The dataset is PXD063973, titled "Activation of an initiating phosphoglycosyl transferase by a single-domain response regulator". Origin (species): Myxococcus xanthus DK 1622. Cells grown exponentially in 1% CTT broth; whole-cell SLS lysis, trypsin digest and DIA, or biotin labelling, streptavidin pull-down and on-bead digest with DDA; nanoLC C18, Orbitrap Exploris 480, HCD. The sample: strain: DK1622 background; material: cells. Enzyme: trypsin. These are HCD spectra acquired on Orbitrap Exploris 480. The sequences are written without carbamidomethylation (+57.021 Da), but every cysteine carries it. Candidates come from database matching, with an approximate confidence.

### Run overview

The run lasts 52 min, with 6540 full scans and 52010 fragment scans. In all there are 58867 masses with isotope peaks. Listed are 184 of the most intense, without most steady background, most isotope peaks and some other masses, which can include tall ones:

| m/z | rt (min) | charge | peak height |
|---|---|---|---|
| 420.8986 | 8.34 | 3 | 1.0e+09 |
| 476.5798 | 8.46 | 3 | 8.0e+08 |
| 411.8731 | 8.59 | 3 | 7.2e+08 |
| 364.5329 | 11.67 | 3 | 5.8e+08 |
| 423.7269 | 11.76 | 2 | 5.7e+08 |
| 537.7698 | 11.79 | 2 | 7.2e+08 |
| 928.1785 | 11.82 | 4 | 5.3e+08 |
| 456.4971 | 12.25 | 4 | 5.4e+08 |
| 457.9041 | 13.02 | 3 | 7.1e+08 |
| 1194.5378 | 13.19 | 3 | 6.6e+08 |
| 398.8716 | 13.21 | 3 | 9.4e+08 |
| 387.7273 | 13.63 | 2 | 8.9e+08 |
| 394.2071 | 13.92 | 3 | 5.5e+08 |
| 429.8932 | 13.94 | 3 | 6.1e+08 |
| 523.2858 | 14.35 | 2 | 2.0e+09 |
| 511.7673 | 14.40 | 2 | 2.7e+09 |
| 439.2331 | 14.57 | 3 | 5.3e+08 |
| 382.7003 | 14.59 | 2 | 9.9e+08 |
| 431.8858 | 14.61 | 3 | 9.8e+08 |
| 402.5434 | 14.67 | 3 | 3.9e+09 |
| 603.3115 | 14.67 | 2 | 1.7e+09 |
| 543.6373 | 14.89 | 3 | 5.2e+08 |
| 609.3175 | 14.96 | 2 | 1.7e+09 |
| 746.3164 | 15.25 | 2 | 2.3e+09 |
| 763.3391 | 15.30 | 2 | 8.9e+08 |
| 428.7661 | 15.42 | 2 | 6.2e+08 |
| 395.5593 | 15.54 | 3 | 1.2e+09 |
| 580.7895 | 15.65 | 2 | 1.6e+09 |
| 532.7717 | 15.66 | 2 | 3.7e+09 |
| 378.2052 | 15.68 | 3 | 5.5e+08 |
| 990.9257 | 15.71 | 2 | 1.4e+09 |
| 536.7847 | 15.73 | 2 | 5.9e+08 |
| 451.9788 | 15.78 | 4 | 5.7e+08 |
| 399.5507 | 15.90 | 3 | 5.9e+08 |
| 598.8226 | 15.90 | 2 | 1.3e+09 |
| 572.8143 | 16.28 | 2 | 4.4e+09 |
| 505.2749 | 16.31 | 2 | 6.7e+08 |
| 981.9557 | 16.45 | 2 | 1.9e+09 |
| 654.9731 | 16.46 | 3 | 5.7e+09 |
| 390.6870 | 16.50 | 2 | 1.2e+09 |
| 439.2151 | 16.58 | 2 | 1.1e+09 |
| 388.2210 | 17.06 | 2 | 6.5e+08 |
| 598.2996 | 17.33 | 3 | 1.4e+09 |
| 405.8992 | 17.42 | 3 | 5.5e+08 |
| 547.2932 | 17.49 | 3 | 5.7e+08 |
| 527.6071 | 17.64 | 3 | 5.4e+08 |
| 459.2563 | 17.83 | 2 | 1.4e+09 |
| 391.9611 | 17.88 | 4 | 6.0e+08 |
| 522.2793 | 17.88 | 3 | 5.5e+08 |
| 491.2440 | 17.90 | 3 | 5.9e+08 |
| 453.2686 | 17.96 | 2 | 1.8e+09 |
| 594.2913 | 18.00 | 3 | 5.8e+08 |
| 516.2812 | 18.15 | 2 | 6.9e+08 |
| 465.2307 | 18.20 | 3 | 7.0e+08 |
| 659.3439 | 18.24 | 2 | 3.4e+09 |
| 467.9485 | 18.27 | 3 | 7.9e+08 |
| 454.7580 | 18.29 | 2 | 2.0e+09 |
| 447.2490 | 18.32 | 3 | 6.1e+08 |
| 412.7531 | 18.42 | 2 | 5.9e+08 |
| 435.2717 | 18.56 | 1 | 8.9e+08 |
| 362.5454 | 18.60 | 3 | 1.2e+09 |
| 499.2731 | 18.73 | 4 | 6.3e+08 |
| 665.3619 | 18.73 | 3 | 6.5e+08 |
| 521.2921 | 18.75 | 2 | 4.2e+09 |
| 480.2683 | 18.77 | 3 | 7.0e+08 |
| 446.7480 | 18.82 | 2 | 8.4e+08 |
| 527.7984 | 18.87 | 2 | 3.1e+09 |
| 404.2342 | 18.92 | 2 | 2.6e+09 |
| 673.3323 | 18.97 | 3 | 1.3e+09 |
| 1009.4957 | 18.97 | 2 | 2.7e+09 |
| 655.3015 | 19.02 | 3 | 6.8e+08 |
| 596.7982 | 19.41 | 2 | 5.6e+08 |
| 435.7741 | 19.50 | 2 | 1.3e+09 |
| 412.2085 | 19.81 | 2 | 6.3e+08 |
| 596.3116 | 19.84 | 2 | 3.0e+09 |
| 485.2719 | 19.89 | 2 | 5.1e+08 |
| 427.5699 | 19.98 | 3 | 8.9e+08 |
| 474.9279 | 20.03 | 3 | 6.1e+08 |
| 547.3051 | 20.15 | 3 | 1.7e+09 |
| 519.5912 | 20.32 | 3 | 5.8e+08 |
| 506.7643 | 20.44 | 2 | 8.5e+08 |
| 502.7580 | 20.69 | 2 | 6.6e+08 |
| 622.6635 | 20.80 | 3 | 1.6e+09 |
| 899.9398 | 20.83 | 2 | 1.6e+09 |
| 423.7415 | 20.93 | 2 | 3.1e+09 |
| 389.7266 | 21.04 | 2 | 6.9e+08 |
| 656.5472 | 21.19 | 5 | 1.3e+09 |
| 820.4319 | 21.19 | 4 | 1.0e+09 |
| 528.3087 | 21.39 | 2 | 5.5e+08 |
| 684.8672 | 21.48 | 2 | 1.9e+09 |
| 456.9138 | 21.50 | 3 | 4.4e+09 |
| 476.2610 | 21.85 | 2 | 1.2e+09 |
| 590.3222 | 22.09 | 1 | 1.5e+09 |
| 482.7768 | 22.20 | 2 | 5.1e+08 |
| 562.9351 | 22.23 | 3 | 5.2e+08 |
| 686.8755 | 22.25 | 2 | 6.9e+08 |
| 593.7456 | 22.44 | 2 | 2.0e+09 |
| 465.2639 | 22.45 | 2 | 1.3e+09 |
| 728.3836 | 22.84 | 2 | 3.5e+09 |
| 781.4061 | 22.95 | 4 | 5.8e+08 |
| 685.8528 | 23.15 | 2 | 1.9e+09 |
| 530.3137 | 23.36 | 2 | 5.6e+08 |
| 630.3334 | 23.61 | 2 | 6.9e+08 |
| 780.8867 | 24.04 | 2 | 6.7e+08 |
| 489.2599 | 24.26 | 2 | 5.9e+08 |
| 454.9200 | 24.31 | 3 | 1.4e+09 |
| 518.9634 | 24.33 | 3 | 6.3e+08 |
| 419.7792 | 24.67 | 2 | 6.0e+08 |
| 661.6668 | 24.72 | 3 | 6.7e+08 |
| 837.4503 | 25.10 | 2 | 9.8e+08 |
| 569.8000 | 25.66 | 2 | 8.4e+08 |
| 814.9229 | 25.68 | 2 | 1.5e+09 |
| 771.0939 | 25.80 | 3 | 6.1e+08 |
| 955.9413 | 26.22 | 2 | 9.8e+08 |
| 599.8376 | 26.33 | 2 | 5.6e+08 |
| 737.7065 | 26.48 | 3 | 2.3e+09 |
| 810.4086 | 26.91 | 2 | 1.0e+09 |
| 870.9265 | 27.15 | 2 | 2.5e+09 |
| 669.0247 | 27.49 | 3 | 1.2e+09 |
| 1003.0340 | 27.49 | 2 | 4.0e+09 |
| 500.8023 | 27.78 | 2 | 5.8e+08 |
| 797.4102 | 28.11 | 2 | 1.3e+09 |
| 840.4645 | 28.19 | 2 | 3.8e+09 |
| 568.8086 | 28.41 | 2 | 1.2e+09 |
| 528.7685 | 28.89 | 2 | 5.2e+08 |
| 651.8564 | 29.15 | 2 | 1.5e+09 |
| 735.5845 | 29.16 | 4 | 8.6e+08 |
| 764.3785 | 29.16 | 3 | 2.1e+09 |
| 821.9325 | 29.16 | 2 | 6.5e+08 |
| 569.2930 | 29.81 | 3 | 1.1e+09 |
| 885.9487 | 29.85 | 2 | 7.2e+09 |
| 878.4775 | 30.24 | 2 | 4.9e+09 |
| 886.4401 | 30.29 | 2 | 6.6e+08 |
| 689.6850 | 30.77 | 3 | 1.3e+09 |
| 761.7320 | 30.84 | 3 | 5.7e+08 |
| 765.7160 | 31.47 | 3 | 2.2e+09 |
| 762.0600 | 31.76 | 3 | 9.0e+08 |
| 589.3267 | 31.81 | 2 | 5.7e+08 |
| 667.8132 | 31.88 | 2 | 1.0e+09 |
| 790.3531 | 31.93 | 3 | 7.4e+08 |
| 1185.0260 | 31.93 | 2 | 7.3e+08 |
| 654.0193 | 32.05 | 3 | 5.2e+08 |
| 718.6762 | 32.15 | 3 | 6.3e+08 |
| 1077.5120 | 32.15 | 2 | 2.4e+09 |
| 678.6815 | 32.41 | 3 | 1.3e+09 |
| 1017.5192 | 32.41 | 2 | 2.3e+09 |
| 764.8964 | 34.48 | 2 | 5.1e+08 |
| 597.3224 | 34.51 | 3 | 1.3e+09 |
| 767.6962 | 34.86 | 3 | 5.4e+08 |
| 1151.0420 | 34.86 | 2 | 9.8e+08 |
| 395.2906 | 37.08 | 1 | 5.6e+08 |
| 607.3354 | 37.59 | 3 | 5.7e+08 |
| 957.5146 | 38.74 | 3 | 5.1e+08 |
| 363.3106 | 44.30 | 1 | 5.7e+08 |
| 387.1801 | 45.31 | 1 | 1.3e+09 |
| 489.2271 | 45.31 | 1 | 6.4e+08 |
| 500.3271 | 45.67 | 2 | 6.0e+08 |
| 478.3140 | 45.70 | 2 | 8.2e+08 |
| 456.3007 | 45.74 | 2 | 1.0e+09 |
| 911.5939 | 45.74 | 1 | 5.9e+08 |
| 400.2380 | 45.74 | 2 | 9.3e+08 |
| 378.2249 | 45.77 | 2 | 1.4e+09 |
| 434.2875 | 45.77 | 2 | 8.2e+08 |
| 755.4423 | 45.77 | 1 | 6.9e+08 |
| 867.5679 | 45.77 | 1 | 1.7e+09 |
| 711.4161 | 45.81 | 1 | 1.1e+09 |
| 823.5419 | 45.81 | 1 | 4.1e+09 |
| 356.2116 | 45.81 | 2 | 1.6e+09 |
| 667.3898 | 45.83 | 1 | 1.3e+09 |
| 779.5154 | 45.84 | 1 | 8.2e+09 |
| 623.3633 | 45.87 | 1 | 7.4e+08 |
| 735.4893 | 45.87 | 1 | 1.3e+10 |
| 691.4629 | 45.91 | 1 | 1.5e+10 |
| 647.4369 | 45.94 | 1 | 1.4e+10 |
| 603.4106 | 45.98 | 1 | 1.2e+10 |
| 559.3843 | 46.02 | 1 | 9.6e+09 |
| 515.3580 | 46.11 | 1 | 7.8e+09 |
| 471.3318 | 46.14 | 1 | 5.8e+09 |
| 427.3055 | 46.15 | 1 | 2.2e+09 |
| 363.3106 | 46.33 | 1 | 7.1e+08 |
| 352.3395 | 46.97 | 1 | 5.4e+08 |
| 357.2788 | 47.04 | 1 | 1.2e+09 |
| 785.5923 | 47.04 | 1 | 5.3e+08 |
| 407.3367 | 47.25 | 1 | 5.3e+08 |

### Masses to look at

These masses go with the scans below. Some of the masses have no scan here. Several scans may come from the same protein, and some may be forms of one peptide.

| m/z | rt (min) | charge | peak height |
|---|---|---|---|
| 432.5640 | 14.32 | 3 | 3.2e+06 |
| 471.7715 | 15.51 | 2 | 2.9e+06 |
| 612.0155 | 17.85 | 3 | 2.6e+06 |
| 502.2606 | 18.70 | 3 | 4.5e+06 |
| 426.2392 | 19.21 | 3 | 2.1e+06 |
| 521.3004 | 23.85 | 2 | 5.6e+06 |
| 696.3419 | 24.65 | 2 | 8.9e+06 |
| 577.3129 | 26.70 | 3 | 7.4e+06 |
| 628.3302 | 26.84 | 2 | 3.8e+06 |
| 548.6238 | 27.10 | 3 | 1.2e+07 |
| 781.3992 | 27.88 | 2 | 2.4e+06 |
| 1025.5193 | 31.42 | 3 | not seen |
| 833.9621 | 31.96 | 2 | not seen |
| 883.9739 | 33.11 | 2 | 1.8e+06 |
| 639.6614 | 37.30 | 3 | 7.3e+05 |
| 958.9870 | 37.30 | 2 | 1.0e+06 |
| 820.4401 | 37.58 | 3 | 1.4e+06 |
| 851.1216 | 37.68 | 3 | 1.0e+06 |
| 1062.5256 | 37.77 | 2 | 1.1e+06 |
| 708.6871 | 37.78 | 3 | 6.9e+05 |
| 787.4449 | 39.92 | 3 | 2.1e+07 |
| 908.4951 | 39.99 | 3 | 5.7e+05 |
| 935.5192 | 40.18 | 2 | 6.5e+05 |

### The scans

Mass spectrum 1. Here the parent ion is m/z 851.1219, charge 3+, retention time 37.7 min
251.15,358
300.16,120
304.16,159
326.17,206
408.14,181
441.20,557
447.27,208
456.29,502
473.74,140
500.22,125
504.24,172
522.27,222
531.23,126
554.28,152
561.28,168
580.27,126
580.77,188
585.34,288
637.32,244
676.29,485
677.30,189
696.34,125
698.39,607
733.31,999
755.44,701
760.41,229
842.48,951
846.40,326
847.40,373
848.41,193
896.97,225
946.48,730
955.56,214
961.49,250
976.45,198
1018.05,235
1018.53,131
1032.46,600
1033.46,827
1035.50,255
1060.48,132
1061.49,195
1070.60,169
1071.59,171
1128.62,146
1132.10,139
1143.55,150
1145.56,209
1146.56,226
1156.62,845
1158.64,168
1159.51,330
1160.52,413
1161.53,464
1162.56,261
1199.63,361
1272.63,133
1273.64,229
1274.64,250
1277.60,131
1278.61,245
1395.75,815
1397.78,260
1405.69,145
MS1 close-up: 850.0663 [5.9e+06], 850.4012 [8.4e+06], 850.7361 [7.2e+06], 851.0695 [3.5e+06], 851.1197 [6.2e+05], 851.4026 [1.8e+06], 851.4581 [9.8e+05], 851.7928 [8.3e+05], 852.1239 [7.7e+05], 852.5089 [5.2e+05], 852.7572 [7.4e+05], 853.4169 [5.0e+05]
Peak assignments:
| m/z | ion |
|---|---|
| 251.15 | b2 |
| 300.16 | int. GLE |
| 326.17 | int. PVE |
| 441.20 | int. PVED |
| 447.27 | b4 |
| 456.29 | y4 |
| 473.74 | b8++ |
| 500.22 | int. PSEW |
| 522.27 | b9++ |
| 554.28 | int. PVEDL |
| 585.34 | y5 |
| 696.34 | int. PVPSEW |
| 698.39 | y13++ |
| 755.44 | y7 |
| 760.41 | b7 |
| 842.48 | y8 |
| 946.48 | b8 |
| 955.56 | y9 |
| 1128.62 | a10 |
| 1156.62 | b10 |
| 1199.63 | y11 |
| 1395.75 | y13 |
Likeliest peptide: IHPVPSEWPLPVEDLSGLEPIAR
Confidence in the match: secure, 99%
Other candidates: nothing close
Source protein: Non-ribosomal peptide synthetase/polyketide synthase (MXAN_3779, Q1D5W2)
Probably co-isolated: LFNADPDTDAVIMIGEIGGDAEER/3 at m/z 850.07, with y2 304.16, y4 504.24, y6 676.29, y7 733.31, y8 846.40, y10 1032.46

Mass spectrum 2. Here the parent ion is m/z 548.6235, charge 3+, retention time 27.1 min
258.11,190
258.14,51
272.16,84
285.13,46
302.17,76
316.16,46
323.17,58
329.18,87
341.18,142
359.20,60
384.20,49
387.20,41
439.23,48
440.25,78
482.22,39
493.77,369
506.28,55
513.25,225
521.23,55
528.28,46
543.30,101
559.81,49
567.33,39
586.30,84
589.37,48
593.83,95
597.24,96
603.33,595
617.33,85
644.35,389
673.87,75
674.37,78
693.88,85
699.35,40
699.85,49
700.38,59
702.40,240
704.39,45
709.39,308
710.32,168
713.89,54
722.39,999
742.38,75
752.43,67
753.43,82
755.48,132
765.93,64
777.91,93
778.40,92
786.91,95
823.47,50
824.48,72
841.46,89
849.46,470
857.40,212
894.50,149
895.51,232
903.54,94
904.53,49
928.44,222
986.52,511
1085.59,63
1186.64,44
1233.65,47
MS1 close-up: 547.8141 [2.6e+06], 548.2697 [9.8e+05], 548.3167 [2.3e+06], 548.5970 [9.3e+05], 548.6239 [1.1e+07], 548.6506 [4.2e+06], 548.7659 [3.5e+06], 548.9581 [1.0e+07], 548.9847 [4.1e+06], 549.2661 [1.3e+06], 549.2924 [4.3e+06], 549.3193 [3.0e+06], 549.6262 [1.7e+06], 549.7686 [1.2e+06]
Peak assignments:
| m/z | ion |
|---|---|
| 258.11 | b3 |
| 258.14 | int. GVT |
| 285.13 | int. HF |
| 302.17 | y5++ |
| 384.20 | int. VHF |
| 439.23 | int. TTVH |
| 493.77 | y8++ |
| 506.28 | y4 |
| 543.30 | y9++ |
| 586.30 | y5-NH3 |
| 593.83 | y10++ |
| 603.33 | y5 |
| 644.35 | y11++ |
| 693.88 | y12++ |
| 702.40 | y6 |
| 722.39 | y13++ |
| 777.91 | y14-H2O++ |
| 778.40 | y14-NH3++ |
| 786.91 | y14++ |
| 849.46 | y7 |
| 986.52 | y8 |
| 1085.59 | y9 |
| 1186.64 | y10 |
Likeliest peptide: AEGVTTVHFVPSMLR
Confidence in the match: secure, 99%
Other candidates: nothing close
Source protein: Non-ribosomal peptide synthetase/polyketide synthase (MXAN_3779, Q1D5W2)
Probably co-isolated: SIAAYSLLTR/2 at m/z 547.81, with b3 272.16, y5 589.37, y6 752.43, y7 823.47, y8 894.50

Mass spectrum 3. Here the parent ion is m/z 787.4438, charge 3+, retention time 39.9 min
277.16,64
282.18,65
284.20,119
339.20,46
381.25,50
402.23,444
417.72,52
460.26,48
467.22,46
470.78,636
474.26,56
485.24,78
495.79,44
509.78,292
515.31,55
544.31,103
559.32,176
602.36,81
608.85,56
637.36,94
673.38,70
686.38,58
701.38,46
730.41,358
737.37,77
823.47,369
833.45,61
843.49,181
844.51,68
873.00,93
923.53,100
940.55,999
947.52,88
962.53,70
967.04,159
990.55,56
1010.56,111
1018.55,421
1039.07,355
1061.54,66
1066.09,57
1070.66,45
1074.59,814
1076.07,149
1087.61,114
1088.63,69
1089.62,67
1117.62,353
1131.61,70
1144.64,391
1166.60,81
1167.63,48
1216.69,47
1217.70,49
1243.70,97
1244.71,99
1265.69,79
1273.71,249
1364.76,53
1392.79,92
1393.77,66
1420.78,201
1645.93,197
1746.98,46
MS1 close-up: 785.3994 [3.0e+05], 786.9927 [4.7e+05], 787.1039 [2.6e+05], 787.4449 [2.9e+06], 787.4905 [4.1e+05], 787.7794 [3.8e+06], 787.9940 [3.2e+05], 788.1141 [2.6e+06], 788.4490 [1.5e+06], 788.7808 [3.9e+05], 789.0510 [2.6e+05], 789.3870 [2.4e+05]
Peak assignments:
| m/z | ion |
|---|---|
| 686.38 | y6 |
| 833.45 | y7 |
| 962.53 | y8-H2O |
| 1066.09 | y19++ |
Likeliest peptide: DILAEKELVLSPAFFTALPER with an M+1 precursor
Confidence in the match: uncertain, 45%
Other candidates: FLSVLRGAVFIM(ox)AAVHGMRLR (outside chance, 10%)
Another sequence also explains some of the peaks.
Source protein: Non-ribosomal peptide synthetase/polyketide synthase (MXAN_3779, Q1D5W2), if the peptide is right

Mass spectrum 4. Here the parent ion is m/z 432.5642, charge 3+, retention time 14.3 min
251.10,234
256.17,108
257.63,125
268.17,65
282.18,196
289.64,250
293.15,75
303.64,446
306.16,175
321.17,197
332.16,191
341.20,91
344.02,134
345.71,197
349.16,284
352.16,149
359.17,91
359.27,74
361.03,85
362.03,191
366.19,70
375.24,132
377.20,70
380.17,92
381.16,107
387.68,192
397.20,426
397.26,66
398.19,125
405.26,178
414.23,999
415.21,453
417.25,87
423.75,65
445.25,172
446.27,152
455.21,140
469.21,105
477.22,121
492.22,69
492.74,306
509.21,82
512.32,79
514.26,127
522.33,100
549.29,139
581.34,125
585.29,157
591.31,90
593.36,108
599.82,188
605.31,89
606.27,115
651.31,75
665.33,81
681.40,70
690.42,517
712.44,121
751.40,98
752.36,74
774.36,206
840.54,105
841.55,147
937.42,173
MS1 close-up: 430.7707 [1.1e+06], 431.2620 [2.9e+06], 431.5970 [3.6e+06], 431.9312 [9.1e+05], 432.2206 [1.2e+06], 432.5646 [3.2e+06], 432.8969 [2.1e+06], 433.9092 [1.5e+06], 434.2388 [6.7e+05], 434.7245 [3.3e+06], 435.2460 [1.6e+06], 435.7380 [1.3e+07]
Peak assignments:
| m/z | ion |
|---|---|
| 303.64 | b6++ |
| 321.17 | a4 |
| 332.16 | int. PAY |
| 345.71 | y6++ |
| 349.16 | b4 |
| 352.16 | b7++ |
| 359.27 | y3 |
| 380.17 | int. GGHQ |
| 387.68 | b8++ |
| 445.25 | int. PAYL |
| 469.21 | b9++ |
| 477.22 | b5 |
| 492.22 | int. HQEP |
| 522.33 | y4 |
| 591.31 | y11-NH3++ |
| 593.36 | y5 |
| 599.82 | y11++ |
| 606.27 | b6 |
| 690.42 | y6 |
| 774.36 | b8 |
| 937.42 | b9 |
Likeliest peptide: PGGHQEPAYLVK
Confidence in the match: secure, 99%
Other candidates: nothing close
Source protein: Non-ribosomal peptide synthetase/polyketide synthase (MXAN_3779, Q1D5W2)

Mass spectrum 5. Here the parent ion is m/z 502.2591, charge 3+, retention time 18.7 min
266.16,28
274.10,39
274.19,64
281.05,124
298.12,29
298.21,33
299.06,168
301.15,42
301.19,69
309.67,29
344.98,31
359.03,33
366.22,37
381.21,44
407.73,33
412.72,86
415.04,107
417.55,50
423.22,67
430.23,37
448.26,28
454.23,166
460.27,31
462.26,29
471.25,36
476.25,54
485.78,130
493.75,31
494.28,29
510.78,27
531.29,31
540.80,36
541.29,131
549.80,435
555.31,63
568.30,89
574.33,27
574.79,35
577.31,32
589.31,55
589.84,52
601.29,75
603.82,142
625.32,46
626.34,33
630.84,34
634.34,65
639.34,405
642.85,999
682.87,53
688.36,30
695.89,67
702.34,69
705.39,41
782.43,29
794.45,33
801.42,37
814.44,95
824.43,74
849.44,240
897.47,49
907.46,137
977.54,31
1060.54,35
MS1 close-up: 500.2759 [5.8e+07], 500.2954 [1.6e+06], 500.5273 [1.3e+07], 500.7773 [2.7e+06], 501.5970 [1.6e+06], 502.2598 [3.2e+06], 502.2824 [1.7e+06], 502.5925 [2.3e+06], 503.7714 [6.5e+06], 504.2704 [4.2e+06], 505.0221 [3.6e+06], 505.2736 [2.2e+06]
Peak assignments:
| m/z | ion |
|---|---|
| 471.25 | int. WQR |
| 476.25 | y4 |
| 485.78 | y8++ |
| 540.80 | y9-H2O++ |
| 541.29 | y9-NH3++ |
| 549.80 | y9++ |
| 568.30 | int. WQRP |
| 634.34 | y10-NH3++ |
| 642.85 | y10++ |
| 814.44 | y7 |
Likeliest peptide: GYWQRPQLTAER
Confidence in the match: probable, 90%
Other candidates: nothing close
Source protein: Non-ribosomal peptide synthetase/polyketide synthase (MXAN_3779, Q1D5W2)

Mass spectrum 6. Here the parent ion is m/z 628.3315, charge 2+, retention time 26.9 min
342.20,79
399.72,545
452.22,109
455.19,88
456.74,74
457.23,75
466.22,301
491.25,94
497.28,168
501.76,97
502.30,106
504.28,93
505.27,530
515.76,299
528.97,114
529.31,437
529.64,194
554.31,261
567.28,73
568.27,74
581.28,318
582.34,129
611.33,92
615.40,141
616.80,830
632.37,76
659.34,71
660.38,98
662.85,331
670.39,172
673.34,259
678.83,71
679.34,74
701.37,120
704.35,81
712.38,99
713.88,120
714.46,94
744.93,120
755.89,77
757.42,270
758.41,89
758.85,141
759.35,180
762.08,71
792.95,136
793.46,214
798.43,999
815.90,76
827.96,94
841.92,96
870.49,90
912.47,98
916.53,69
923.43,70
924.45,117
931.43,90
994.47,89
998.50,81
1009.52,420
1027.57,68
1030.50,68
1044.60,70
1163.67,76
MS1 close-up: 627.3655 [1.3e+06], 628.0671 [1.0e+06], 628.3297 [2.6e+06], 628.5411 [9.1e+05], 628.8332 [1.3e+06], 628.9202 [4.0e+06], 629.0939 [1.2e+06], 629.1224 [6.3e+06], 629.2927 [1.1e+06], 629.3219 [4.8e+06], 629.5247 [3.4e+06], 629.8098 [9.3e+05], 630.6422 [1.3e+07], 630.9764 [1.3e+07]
Peak assignments:
| m/z | ion |
|---|---|
| 399.72 | y8++ |
| 456.74 | y9++ |
| 497.28 | y5 |
| 505.27 | y10++ |
| 554.31 | y6 |
| 701.37 | y7 |
| 798.43 | y8 |
| 912.47 | y9 |
| 1009.52 | y10 |
Likeliest peptide: FVPNPFGPPGAR
Confidence in the match: secure, 99%
Other candidates: nothing close
Source protein: Non-ribosomal peptide synthetase/polyketide synthase (MXAN_3779, Q1D5W2)
Probably co-isolated: ATQDIHGAHVMALLGDSVTTDHISPAGNIAK/5 at m/z 628.92, with y5 502.30, y7 670.39, y8 757.42, b9 931.43, b10 1030.50

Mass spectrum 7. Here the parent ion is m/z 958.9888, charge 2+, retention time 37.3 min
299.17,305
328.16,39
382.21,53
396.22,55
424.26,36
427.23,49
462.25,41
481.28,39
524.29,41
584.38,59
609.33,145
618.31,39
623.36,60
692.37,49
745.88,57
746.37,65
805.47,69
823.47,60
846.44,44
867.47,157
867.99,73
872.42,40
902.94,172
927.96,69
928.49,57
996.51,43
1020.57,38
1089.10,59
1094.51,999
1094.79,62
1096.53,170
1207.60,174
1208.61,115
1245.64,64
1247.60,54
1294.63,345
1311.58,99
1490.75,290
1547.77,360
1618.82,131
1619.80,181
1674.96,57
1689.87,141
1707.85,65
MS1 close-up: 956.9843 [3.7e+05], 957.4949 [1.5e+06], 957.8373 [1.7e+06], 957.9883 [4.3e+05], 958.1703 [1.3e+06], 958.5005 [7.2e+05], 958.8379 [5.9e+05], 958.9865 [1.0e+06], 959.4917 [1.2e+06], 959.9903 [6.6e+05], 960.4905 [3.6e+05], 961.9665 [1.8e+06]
Peak assignments:
| m/z | ion |
|---|---|
| 299.17 | b3 |
| 427.23 | b5 |
| 462.25 | y4 |
| 524.29 | b6 |
| 609.33 | y5 |
| 623.36 | b7 |
| 692.37 | b8-H2O |
| 745.88 | y13++ |
| 805.47 | b9-H2O |
| 823.47 | b9 |
| 1094.51 | y9 |
| 1207.60 | y10 |
| 1294.63 | y11 |
| 1490.75 | y13 |
| 1547.77 | y14 |
| 1618.82 | y15 |
| 1689.87 | y16 |
Likeliest peptide: VQAAGPVSLPCLDFMGVR
Confidence in the match: secure, 99%
Other candidates: nothing close
Source protein: Non-ribosomal peptide synthetase/polyketide synthase (MXAN_3779, Q1D5W2)

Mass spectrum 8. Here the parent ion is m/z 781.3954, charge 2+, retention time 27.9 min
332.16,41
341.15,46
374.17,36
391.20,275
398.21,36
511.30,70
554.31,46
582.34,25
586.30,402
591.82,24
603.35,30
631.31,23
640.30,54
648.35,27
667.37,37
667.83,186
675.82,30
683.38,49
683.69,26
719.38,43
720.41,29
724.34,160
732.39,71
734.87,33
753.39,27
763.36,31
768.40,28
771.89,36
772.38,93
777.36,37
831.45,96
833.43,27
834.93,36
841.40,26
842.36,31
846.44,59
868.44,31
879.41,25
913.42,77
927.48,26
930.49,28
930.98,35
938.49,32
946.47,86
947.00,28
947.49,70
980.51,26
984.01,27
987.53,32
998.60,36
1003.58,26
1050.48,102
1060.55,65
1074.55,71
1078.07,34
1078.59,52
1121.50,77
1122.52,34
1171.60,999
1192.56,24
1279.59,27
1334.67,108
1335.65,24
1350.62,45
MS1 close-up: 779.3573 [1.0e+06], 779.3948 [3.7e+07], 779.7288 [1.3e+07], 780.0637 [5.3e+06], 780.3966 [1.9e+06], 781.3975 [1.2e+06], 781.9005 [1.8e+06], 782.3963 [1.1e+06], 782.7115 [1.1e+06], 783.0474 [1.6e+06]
Peak assignments:
| m/z | ion |
|---|---|
| 341.15 | int. PQD |
| 374.17 | b3-NH3 |
| 391.20 | b3 |
| 586.30 | y10++ |
| 603.35 | y5 |
| 667.83 | y11++ |
| 732.39 | y6 |
| 772.38 | precursor-H2O++ |
| 831.45 | y7 |
| 946.47 | y8 |
| 1074.55 | y9 |
| 1171.60 | y10 |
| 1334.67 | y11 |
Likeliest peptide: NLYPQDVESIVER
Confidence in the match: secure, 99%
Other candidates: nothing close
Source protein: Non-ribosomal peptide synthetase/polyketide synthase (MXAN_3779, Q1D5W2)

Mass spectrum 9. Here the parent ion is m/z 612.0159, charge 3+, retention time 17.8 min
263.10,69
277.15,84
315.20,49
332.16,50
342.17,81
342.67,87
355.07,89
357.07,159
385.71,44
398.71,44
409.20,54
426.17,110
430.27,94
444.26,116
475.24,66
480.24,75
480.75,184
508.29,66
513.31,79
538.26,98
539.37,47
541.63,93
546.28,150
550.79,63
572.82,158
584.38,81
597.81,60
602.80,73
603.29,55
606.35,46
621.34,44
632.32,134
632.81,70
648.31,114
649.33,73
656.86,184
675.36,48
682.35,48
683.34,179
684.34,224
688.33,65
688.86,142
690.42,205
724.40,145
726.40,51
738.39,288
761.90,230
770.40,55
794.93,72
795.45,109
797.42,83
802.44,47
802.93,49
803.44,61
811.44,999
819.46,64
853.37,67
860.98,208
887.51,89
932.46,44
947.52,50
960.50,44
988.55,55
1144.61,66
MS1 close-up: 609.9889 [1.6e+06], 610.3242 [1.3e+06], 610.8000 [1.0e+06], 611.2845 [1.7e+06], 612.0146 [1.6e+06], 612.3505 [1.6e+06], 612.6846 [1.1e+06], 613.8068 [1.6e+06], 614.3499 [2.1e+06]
Against scan 4, this peptide measures about 538.36 Da heavier. Recurring here: that scan's y6. Shifted by that mass, divided by the ion's charge: scan 4's b4 to 887.51 (b9 here), b6 to 1144.61 (b11 here), b6++ to 572.82 (b11++ here), b7++ to 621.34 (b12++ here), b8++ to 656.86 (b13++ here).
Peak assignments:
| m/z | ion |
|---|---|
| 277.15 | int. YL |
| 332.16 | int. PAY |
| 444.26 | b9++ |
| 508.29 | b10++ |
| 539.37 | b5 |
| 572.82 | b11++ |
| 606.35 | precursor-NH3+++ |
| 621.34 | b12++ |
| 656.86 | b13++ |
| 690.42 | y6 |
| 726.40 | y13++ |
| 738.39 | b14++ |
| 761.90 | y14++ |
| 794.93 | b15++ |
| 802.44 | y7-NH3 |
| 802.93 | y15-NH3++ |
| 803.44 | y15-NH3++ iso1 |
| 811.44 | y15++ |
| 819.46 | y7 |
| 860.98 | y16++ |
| 887.51 | b9 |
| 947.52 | y8 |
| 1144.61 | b11 |
Likeliest peptide: LVVARPGGHQEPAYLVK
Confidence in the match: secure, 99%
Other candidates: nothing close
Source protein: Non-ribosomal peptide synthetase/polyketide synthase (MXAN_3779, Q1D5W2)

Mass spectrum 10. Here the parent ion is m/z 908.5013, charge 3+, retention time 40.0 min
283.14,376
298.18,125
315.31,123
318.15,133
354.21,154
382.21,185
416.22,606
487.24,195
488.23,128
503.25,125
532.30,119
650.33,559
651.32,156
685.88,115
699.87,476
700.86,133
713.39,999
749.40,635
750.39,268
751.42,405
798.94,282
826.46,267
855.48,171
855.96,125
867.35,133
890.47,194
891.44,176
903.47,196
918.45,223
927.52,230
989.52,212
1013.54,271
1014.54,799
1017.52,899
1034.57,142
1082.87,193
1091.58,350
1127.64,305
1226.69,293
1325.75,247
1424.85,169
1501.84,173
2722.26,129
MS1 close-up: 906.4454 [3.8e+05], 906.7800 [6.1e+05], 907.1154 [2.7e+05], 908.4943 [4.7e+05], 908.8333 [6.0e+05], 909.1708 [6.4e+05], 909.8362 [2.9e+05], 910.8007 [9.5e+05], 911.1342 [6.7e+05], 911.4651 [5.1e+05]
Peak assignments:
| m/z | ion |
|---|---|
| 283.14 | int. PNA |
| 298.18 | int. PLS |
| 382.21 | int. VPNA |
| 416.22 | y4 |
| 503.25 | y5 |
| 650.33 | b11++ |
| 699.87 | b12++ |
| 713.39 | y7 |
| 749.40 | b13++ |
| 798.94 | b14++ |
| 826.46 | y8 |
| 855.48 | b15++ |
| 890.47 | b16-NH3++ |
| 918.45 | b7 |
| 927.52 | y9 |
| 1014.54 | y10 |
| 1017.52 | b8 |
| 1127.64 | y11 |
| 1226.69 | y12 |
| 1325.75 | y13 |
| 1424.85 | y14 |
Likeliest peptide: QRLPEYMVPNAVVVLSTLPLSPN(deam)GK
Confidence in the match: probable, 95%
Other candidates: nothing close
Source protein: Non-ribosomal peptide synthetase/polyketide synthase (MXAN_3779, Q1D5W2)

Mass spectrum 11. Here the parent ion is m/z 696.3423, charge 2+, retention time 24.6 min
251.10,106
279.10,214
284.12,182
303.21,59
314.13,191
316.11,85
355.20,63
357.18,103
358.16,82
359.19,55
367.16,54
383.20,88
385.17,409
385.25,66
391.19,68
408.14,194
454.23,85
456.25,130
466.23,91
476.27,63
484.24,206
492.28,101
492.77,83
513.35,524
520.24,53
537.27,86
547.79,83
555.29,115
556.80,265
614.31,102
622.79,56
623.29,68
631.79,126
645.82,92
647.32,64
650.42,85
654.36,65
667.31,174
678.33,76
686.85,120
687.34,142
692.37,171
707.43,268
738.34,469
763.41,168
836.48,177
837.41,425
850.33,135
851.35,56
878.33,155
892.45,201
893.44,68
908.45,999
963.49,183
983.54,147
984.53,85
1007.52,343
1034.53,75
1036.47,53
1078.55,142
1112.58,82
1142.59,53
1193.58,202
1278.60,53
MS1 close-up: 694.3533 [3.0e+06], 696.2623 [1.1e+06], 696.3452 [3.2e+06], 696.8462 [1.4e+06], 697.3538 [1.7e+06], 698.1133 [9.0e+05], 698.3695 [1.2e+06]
Peak assignments:
| m/z | ion |
|---|---|
| 284.12 | int. PDA |
| 314.13 | b3 |
| 357.18 | a4 |
| 367.16 | b4-H2O |
| 385.17 | b4 |
| 391.19 | y3 |
| 454.23 | int. PDAVA |
| 456.25 | a5 |
| 466.23 | b5-H2O |
| 484.24 | b5 |
| 520.24 | y4 |
| 645.82 | y12++ |
| 667.31 | y5 |
| 687.34 | precursor-H2O++ |
| 738.34 | y6 |
| 837.41 | y7 |
| 908.45 | y8 |
| 1007.52 | y9 |
| 1078.55 | y10 |
| 1193.58 | y11 |
Likeliest peptide: TPDAVAVAFESER
Confidence in the match: secure, 99%
Other candidates: nothing close
Source protein: Non-ribosomal peptide synthetase/polyketide synthase (MXAN_3779, Q1D5W2)

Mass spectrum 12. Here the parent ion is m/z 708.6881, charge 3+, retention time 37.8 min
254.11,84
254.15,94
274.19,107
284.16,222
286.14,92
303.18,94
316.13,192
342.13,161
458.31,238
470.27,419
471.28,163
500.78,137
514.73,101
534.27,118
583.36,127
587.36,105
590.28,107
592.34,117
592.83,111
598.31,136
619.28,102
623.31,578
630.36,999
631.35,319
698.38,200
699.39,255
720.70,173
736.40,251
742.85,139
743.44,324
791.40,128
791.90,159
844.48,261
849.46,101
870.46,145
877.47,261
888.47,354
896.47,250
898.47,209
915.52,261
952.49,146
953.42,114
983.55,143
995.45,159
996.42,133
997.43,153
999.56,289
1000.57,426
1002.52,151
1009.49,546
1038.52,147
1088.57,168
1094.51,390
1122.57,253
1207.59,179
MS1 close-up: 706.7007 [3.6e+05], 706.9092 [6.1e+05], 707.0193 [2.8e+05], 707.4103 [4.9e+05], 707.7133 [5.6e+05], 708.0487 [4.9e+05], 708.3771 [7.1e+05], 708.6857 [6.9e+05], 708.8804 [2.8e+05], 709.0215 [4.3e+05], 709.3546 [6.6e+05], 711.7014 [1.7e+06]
Peak assignments:
| m/z | ion |
|---|---|
| 274.19 | y2 |
| 286.14 | b3 |
| 623.31 | y5 |
| 736.40 | y6 |
| 1009.49 | y9 |
| 1122.57 | y10 |
Likeliest peptide: GVEPEDLYVLGSELGYEVR
Confidence in the match: probable, 90%
Other candidates: nothing close
Source protein: Non-ribosomal peptide synthetase/polyketide synthase (MXAN_3779, Q1D5W2)

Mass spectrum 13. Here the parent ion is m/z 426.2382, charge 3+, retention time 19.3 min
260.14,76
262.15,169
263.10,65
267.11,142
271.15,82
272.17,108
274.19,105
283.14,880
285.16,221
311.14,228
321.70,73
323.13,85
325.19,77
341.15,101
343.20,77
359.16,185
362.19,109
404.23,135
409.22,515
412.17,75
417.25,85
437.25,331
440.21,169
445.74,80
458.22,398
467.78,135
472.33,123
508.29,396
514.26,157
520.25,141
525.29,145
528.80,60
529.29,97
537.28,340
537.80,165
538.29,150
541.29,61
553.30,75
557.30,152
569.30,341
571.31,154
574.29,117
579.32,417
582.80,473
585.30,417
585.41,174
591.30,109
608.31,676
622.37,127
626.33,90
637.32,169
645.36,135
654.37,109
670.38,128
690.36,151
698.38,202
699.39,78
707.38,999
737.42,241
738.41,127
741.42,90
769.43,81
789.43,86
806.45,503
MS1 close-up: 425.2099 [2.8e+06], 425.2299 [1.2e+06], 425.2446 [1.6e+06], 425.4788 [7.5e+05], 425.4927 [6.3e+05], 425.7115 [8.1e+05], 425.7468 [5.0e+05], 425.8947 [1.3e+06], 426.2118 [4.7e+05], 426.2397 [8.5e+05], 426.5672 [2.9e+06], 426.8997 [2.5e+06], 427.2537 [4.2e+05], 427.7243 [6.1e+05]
Peak assignments:
| m/z | ion |
|---|---|
| 274.19 | y2 |
| 437.25 | y3 |
| 508.29 | y4 |
| 514.26 | b4 |
| 557.30 | a5 |
| 579.32 | y5 |
| 585.30 | b5 |
| 698.38 | b6 |
| 769.43 | b7 |
Likeliest peptide: VREEALAAYVR
Confidence in the match: secure, 99%
Other candidates: nothing close
Source protein: Non-ribosomal peptide synthetase/polyketide synthase (MXAN_3779, Q1D5W2)

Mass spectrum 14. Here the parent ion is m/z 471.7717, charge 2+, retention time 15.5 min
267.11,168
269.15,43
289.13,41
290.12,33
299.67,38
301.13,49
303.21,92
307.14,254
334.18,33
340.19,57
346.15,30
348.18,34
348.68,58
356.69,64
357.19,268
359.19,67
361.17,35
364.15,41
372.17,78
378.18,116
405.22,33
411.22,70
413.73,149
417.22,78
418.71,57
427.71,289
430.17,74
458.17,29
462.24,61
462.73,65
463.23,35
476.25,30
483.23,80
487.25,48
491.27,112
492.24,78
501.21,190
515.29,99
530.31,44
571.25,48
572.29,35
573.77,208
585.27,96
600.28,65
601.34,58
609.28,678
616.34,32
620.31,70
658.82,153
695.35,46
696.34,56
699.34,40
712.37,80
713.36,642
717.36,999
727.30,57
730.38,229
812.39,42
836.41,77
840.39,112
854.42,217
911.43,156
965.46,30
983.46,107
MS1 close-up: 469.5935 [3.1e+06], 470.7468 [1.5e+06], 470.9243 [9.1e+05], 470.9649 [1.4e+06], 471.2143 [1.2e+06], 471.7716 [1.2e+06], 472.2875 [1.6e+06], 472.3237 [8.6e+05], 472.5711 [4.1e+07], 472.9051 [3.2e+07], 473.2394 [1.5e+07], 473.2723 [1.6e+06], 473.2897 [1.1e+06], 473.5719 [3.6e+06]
Peak assignments:
| m/z | ion |
|---|---|
| 356.69 | y7-H2O++ |
| 357.19 | y7-NH3++ |
| 417.22 | y4 |
| 530.31 | y5 |
| 601.34 | y6 |
| 712.37 | y7-H2O |
| 713.36 | y7-NH3 |
| 730.38 | y7 |
Likeliest peptide: LVEALGGQR
Confidence in the match: secure, 99%
Other candidates: nothing close
Source protein: Non-ribosomal peptide synthetase/polyketide synthase (MXAN_3779, Q1D5W2)
Probably co-isolated: VVAYEHPELACK/3 at m/z 472.57, with y2 307.14, y3 378.18, y4 491.27, y5 620.31, y6 717.36, y7 854.42, y8 983.46

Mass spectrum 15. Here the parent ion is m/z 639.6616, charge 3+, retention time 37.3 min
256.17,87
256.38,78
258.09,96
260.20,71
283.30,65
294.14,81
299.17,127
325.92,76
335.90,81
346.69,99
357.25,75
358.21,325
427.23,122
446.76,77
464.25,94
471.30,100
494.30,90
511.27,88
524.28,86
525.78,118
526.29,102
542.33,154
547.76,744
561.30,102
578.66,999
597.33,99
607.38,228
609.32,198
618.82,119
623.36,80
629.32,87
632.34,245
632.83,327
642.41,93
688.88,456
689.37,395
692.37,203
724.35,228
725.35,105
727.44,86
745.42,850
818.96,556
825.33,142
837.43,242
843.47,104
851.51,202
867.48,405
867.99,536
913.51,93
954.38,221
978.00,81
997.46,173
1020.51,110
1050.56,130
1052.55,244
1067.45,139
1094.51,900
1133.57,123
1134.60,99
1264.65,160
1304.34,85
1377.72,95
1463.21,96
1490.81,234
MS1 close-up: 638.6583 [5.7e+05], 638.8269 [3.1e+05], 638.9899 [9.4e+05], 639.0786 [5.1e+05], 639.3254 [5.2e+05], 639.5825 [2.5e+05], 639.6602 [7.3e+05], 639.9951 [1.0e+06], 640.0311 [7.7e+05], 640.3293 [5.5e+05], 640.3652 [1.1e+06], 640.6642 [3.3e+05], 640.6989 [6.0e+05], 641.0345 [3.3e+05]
The same neutral mass as scan 7, in a different charge state and at about the same time. Shared peaks include that scan's b3, b5, b6, y5 and y9.
Peak assignments:
| m/z | ion |
|---|---|
| 299.17 | b3 |
| 427.23 | b5 |
| 494.30 | int. PVSLP |
| 524.28 | b6 |
| 547.76 | y9++ |
| 609.32 | y5 |
| 692.37 | b8-H2O |
| 837.43 | y7 |
| 997.46 | y8 |
| 1094.51 | y9 |
Likeliest peptide: VQAAGPVSLPCLDFMGVR
Confidence in the match: secure, 99%
Other candidates: nothing close
Source protein: Non-ribosomal peptide synthetase/polyketide synthase (MXAN_3779, Q1D5W2)

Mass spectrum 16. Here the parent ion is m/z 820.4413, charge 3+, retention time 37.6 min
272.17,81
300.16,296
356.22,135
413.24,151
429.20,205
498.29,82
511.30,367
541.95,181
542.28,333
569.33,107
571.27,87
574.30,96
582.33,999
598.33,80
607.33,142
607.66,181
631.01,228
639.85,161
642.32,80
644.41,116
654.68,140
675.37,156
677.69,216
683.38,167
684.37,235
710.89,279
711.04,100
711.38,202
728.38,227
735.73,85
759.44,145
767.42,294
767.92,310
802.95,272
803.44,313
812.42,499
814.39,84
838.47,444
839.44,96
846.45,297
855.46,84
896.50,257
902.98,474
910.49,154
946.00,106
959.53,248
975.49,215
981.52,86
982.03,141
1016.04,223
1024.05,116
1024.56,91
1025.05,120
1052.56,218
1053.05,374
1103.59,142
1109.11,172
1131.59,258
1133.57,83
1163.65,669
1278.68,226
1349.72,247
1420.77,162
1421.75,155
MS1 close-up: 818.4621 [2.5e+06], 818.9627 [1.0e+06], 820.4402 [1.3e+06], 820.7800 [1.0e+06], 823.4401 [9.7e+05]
Peak assignments:
| m/z | ion |
|---|---|
| 300.16 | int. ELG |
| 356.22 | b3 |
| 413.24 | b4 |
| 429.20 | int. ELGE |
| 498.29 | y9++ |
| 542.28 | b5 |
| 582.33 | y11++ |
| 639.85 | y12++ |
| 644.41 | y6 |
| 675.37 | y13++ |
| 710.89 | y14++ |
| 759.44 | y7 |
| 767.42 | y15++ |
| 767.92 | y15++ iso1 |
| 802.95 | y16++ |
| 803.44 | y16++ iso1 |
| 838.47 | y17++ |
| 855.46 | b8 |
| 896.50 | y8 |
| 902.98 | y18++ |
| 959.53 | y19++ |
| 1024.05 | y20++ |
| 1052.56 | y21++ |
| 1109.11 | y22++ |
| 1163.65 | y11 |
| 1278.68 | y12 |
| 1349.72 | y13 |
| 1420.77 | y14 |
Likeliest peptide: IELGEIEAALAADPAVHDSVVLAR
Confidence in the match: secure, 99%
Other candidates: nothing close
Source protein: Non-ribosomal peptide synthetase/polyketide synthase (MXAN_3779, Q1D5W2)
Probably co-isolated: RGQGPETTIVHHAAPAPVAASVGVEYTAPAAPR/4 at m/z 820.43, with y2 272.17, y5 511.30, y7 683.38, y8 846.45, y9 975.49, y11 1131.59

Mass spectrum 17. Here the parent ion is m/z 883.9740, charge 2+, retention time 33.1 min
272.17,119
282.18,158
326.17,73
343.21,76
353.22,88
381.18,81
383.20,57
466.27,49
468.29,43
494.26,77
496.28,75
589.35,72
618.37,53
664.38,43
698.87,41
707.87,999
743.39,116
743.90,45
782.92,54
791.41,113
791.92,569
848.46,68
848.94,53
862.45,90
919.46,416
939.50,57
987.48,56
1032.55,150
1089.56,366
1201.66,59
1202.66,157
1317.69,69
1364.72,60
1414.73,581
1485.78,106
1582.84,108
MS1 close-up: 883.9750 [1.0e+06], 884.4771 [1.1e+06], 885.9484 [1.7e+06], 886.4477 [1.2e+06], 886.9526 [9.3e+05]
Peak assignments:
| m/z | ion |
|---|---|
| 272.17 | y2 |
| 282.18 | b3 |
| 326.17 | int. PDL |
| 343.21 | y3 |
| 353.22 | b4 |
| 383.20 | int. PDLG |
| 494.26 | int. PAPDL |
| 496.28 | int. PDLGL |
| 589.35 | y5 |
| 698.87 | y14-H2O++ |
| 707.87 | y14++ |
| 743.39 | y15++ |
| 782.92 | y16-H2O++ |
| 791.41 | y7 |
| 791.92 | y16++ |
| 848.46 | y17++ |
| 862.45 | y8 |
| 919.46 | y9 |
| 1032.55 | y10 |
| 1089.56 | y11 |
| 1202.66 | y12 |
| 1317.69 | y13 |
| 1414.73 | y14 |
| 1485.78 | y15 |
| 1582.84 | y16 |
Likeliest peptide: ALPAPDLGLGASDFVAPR
Confidence in the match: secure, 99%
Other candidates: nothing close
Source protein: Non-ribosomal peptide synthetase/polyketide synthase (MXAN_3779, Q1D5W2)

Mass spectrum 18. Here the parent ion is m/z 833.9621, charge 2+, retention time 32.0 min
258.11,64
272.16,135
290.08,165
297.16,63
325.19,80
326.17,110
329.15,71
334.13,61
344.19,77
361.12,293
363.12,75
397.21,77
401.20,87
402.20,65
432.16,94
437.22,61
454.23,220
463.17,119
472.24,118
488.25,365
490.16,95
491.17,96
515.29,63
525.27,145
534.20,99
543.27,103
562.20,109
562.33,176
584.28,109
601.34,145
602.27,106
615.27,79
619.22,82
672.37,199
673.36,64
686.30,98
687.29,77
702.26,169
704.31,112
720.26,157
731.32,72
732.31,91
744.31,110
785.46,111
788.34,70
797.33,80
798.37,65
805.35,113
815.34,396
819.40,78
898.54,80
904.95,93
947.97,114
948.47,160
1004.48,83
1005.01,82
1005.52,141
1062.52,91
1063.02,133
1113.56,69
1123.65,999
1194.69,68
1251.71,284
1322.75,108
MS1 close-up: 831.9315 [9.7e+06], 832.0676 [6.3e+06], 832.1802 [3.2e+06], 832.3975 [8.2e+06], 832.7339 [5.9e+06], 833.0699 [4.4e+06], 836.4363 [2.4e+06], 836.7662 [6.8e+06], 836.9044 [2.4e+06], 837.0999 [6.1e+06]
Peak assignments:
| m/z | ion |
|---|---|
| 297.16 | int. APQ |
| 326.17 | b3-H2O |
| 344.19 | b3 |
| 397.21 | b4-H2O |
| 454.23 | b5-H2O |
| 472.24 | b5 |
| 488.25 | y4 |
| 515.29 | a6 |
| 525.27 | b6-H2O |
| 543.27 | b6 |
| 562.33 | y10++ |
| 601.34 | y5 |
| 672.37 | y6 |
| 785.46 | y7 |
| 898.54 | y8 |
| 1123.65 | y10 |
| 1194.69 | y11 |
| 1251.71 | y12 |
| 1322.75 | y13 |
Likeliest peptide: ETLAGAPQLLALPTDR with an M+1 precursor
Confidence in the match: secure, 99%
Other candidates: nothing close
Source protein: Non-ribosomal peptide synthetase/polyketide synthase (MXAN_3779, Q1D5W2)

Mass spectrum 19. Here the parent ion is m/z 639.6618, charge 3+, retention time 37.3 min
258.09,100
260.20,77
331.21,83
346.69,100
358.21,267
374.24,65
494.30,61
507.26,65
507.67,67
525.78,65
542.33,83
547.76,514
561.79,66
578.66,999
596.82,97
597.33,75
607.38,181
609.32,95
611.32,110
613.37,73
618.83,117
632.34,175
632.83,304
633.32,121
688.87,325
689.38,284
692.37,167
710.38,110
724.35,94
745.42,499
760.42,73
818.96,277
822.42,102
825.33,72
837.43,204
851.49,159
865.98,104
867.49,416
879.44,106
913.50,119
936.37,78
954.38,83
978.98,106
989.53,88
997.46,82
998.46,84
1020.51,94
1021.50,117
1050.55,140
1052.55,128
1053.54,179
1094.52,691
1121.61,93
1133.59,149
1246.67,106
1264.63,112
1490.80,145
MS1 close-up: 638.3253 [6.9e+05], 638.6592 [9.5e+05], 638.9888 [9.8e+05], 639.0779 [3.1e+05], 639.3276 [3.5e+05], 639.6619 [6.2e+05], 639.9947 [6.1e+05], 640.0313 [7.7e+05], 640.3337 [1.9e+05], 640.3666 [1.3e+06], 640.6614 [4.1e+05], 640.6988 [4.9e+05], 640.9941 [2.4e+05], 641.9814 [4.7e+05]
The same precursor as scan 15 and at about the same time. Shared peaks include that scan's y5, y7, y8, y9 and y9++.
Peak assignments:
| m/z | ion |
|---|---|
| 331.21 | y3 |
| 494.30 | int. PVSLP |
| 507.26 | b6-NH3 |
| 547.76 | y9++ |
| 609.32 | y5 |
| 692.37 | b8-H2O |
| 710.38 | b8 |
| 724.35 | y6 |
| 837.43 | y7 |
| 997.46 | y8 |
| 998.46 | y8 iso1 |
| 1094.52 | y9 |
Likeliest peptide: VQAAGPVSLPCLDFMGVR
Confidence in the match: probable, 90%
Other candidates: nothing close
Source protein: Non-ribosomal peptide synthetase/polyketide synthase (MXAN_3779, Q1D5W2)

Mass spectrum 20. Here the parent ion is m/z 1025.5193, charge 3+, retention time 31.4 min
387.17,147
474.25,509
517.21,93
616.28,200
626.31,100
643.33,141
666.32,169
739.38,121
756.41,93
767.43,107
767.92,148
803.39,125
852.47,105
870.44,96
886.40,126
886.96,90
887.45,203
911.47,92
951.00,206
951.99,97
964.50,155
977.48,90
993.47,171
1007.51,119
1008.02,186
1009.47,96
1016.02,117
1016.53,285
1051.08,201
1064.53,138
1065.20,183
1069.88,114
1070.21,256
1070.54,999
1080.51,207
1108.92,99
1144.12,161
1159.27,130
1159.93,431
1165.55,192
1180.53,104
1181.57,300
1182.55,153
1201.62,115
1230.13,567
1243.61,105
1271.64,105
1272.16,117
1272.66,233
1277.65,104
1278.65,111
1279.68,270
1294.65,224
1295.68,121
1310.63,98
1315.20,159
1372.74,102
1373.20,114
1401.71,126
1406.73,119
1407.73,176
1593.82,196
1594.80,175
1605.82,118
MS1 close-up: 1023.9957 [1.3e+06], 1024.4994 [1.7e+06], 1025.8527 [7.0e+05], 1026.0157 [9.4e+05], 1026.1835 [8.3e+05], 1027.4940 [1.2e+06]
Peak assignments:
| m/z | ion |
|---|---|
| 474.25 | y4 |
| 517.21 | b6 |
| 616.28 | b7 |
| 739.38 | y13++ |
| 951.00 | y17++ |
| 964.50 | y8 |
| 1051.08 | y19++ |
| 1144.12 | y21++ |
| 1201.62 | y22++ |
| 1230.13 | y23++ |
| 1279.68 | y24++ |
| 1315.20 | y25++ |
| 1406.73 | y12 |
| 1407.73 | y12 iso1 |
Likeliest peptide: MAAGDAVGDSVSIGRPIANTQVYVLDPAMR
Confidence in the match: probable, 90%
Other candidates: nothing close
Source protein: Non-ribosomal peptide synthetase/polyketide synthase (MXAN_3779, Q1D5W2)

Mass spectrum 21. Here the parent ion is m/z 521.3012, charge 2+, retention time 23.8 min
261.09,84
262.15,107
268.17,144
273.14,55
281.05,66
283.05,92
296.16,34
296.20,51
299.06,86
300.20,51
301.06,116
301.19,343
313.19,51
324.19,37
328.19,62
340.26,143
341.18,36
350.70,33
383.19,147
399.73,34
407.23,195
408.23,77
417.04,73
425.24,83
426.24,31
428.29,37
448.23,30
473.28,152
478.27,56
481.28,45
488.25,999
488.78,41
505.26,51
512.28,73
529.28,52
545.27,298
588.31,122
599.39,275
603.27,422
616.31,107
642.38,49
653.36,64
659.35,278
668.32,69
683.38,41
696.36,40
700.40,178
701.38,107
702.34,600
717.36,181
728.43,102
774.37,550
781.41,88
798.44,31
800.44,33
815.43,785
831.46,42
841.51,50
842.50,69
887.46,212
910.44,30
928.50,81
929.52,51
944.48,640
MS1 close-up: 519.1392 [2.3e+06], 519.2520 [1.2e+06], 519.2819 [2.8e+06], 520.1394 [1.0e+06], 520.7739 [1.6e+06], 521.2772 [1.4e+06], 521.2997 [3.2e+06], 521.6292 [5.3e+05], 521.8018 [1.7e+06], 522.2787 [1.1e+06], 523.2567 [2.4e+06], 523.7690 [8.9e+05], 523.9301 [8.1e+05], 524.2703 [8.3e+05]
Peak assignments:
| m/z | ion |
|---|---|
| 262.15 | y2 |
| 328.19 | int. IVD |
| 340.26 | b3 |
| 425.24 | int. IVDP |
| 488.25 | y4 |
| 603.27 | y5 |
| 702.34 | y6 |
| 815.43 | y7 |
| 928.50 | y8 |
Likeliest peptide: LLIVDPESR
Confidence in the match: secure, 99%
Other candidates: nothing close
Source protein: Non-ribosomal peptide synthetase/polyketide synthase (MXAN_3779, Q1D5W2)
Probably co-isolated: MELYGLCR/2 at m/z 521.25, with b2 261.09, y4 505.26, y5 668.32, y6 781.41, y7 910.44

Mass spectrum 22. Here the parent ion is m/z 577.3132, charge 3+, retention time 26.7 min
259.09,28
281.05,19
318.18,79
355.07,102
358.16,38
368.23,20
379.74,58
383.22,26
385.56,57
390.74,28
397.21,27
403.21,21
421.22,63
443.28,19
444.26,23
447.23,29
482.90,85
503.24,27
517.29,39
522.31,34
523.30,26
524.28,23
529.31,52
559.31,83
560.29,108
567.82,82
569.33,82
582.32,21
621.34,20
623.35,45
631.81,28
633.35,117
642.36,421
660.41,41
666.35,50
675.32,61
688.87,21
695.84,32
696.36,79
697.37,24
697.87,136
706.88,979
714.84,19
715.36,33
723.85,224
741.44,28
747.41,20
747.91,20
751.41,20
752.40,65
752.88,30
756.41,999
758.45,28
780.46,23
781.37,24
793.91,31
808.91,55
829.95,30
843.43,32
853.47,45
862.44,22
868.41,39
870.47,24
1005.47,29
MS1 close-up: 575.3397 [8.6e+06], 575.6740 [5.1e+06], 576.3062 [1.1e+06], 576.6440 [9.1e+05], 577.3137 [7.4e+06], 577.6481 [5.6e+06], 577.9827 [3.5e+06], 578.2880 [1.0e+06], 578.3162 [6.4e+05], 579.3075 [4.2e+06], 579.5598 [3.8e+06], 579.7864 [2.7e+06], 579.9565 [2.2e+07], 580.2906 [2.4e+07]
Peak assignments:
| m/z | ion |
|---|---|
| 259.09 | int. EE |
| 318.18 | b3 |
| 358.16 | int. VEE |
| 379.74 | y7++ |
| 397.21 | int. EPGL |
| 444.26 | y8++ |
| 447.23 | b4 |
| 529.31 | y10++ |
| 569.33 | y11-NH3++ |
| 633.35 | y12-H2O++ |
| 642.36 | y12++ |
| 697.87 | y13-H2O++ |
| 706.88 | y13++ |
| 741.44 | y7-NH3 |
| 747.41 | y14-H2O++ |
| 747.91 | y14-NH3++ |
| 756.41 | y14++ |
| 829.95 | y15++ |
| 843.43 | b8 |
Likeliest peptide: AFVEEPGLEGLGSLRR
Confidence in the match: probable, 90%
Other candidates: nothing close
Source protein: Non-ribosomal peptide synthetase/polyketide synthase (MXAN_3779, Q1D5W2)

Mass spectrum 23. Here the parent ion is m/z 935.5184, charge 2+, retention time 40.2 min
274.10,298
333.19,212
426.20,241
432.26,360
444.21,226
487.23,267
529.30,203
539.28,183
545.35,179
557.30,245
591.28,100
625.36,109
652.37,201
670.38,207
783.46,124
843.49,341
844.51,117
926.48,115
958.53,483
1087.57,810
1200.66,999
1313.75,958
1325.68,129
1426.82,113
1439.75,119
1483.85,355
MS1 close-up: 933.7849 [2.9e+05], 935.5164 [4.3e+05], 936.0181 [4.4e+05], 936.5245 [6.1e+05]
Peak assignments:
| m/z | ion |
|---|---|
| 274.10 | b3 |
| 333.19 | y3 |
| 426.20 | b5-H2O |
| 432.26 | y4 |
| 444.21 | b5 |
| 529.30 | a6 |
| 539.28 | b6-H2O |
| 545.35 | y5 |
| 557.30 | b6 |
| 652.37 | b7-H2O |
| 670.38 | b7 |
| 783.46 | b8 |
| 843.49 | y8 |
| 958.53 | y9 |
| 1087.57 | y10 |
| 1200.66 | y11 |
| 1313.75 | y12 |
| 1325.68 | b13 |
| 1426.82 | y13 |
| 1483.85 | y14 |
Likeliest peptide: TGDLGLLLEDGQLIVTGR
Confidence in the match: secure, 99%
Other candidates: nothing close
Source protein: Non-ribosomal peptide synthetase/polyketide synthase (MXAN_3779, Q1D5W2)

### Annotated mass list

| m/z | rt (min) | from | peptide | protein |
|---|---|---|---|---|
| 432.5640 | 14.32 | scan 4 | PGGHQEPAYLVK | Non-ribosomal peptide synthetase/polyketide synthase (Q1D5W2) |
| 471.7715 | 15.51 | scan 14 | LVEALGGQR | Non-ribosomal peptide synthetase/polyketide synthase (Q1D5W2) |
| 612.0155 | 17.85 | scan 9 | LVVARPGGHQEPAYLVK | Non-ribosomal peptide synthetase/polyketide synthase (Q1D5W2) |
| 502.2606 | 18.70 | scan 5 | GYWQRPQLTAER | Non-ribosomal peptide synthetase/polyketide synthase (Q1D5W2) |
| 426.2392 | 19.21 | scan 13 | VREEALAAYVR | Non-ribosomal peptide synthetase/polyketide synthase (Q1D5W2) |
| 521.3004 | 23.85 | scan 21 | LLIVDPESR | Non-ribosomal peptide synthetase/polyketide synthase (Q1D5W2) |
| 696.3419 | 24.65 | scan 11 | TPDAVAVAFESER | Non-ribosomal peptide synthetase/polyketide synthase (Q1D5W2) |
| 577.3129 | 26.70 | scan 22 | AFVEEPGLEGLGSLRR | Non-ribosomal peptide synthetase/polyketide synthase (Q1D5W2) |
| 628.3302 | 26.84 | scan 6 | FVPNPFGPPGAR | Non-ribosomal peptide synthetase/polyketide synthase (Q1D5W2) |
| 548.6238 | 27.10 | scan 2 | AEGVTTVHFVPSMLR | Non-ribosomal peptide synthetase/polyketide synthase (Q1D5W2) |
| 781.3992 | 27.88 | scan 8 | NLYPQDVESIVER | Non-ribosomal peptide synthetase/polyketide synthase (Q1D5W2) |
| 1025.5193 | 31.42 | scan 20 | MAAGDAVGDSVSIGRPIANTQVYVLDPAMR | Non-ribosomal peptide synthetase/polyketide synthase (Q1D5W2) |
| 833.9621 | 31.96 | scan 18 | ETLAGAPQLLALPTDR with an M+1 precursor | Non-ribosomal peptide synthetase/polyketide synthase (Q1D5W2) |
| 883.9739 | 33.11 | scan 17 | ALPAPDLGLGASDFVAPR | Non-ribosomal peptide synthetase/polyketide synthase (Q1D5W2) |
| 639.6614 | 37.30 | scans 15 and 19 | VQAAGPVSLPCLDFMGVR | Non-ribosomal peptide synthetase/polyketide synthase (Q1D5W2) |
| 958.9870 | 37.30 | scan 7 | VQAAGPVSLPCLDFMGVR | Non-ribosomal peptide synthetase/polyketide synthase (Q1D5W2) |
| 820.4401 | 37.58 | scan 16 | IELGEIEAALAADPAVHDSVVLAR | Non-ribosomal peptide synthetase/polyketide synthase (Q1D5W2) |
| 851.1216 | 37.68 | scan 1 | IHPVPSEWPLPVEDLSGLEPIAR | Non-ribosomal peptide synthetase/polyketide synthase (Q1D5W2) |
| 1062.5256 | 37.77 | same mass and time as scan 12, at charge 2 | GVEPEDLYVLGSELGYEVR | Non-ribosomal peptide synthetase/polyketide synthase (Q1D5W2) |
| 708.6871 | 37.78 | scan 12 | GVEPEDLYVLGSELGYEVR | Non-ribosomal peptide synthetase/polyketide synthase (Q1D5W2) |
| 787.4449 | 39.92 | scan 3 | DILAEKELVLSPAFFTALPER with an M+1 precursor (only a guess) | Non-ribosomal peptide synthetase/polyketide synthase (Q1D5W2), if the peptide is right |
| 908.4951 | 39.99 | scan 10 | QRLPEYMVPNAVVVLSTLPLSPN(deam)GK | Non-ribosomal peptide synthetase/polyketide synthase (Q1D5W2) |
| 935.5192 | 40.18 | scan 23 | TGDLGLLLEDGQLIVTGR | Non-ribosomal peptide synthetase/polyketide synthase (Q1D5W2) |

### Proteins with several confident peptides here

- Scans 1, 2, 4, 5, 6, 7, 8, 9, 10, 11, 12, 13, 14, 15, 16, 17, 18, 19, 20, 21, 22 and 23: 20 peptides of Non-ribosomal peptide synthetase/polyketide synthase (MXAN_3779, Q1D5W2). These scans cover residues 384-392, 441-458, 469-481, 766-783, 893-908, 1169-1181, 1368-1384, 1388-1418, 1510-1521, 1567-1590, 1949-1967, 2504-2512, 3120-3137, 3299-3321, 3992-4021, 4053-4064, 4149-4173 and 4599-4609 of its 14274 residues. Scan 3 may belong here too.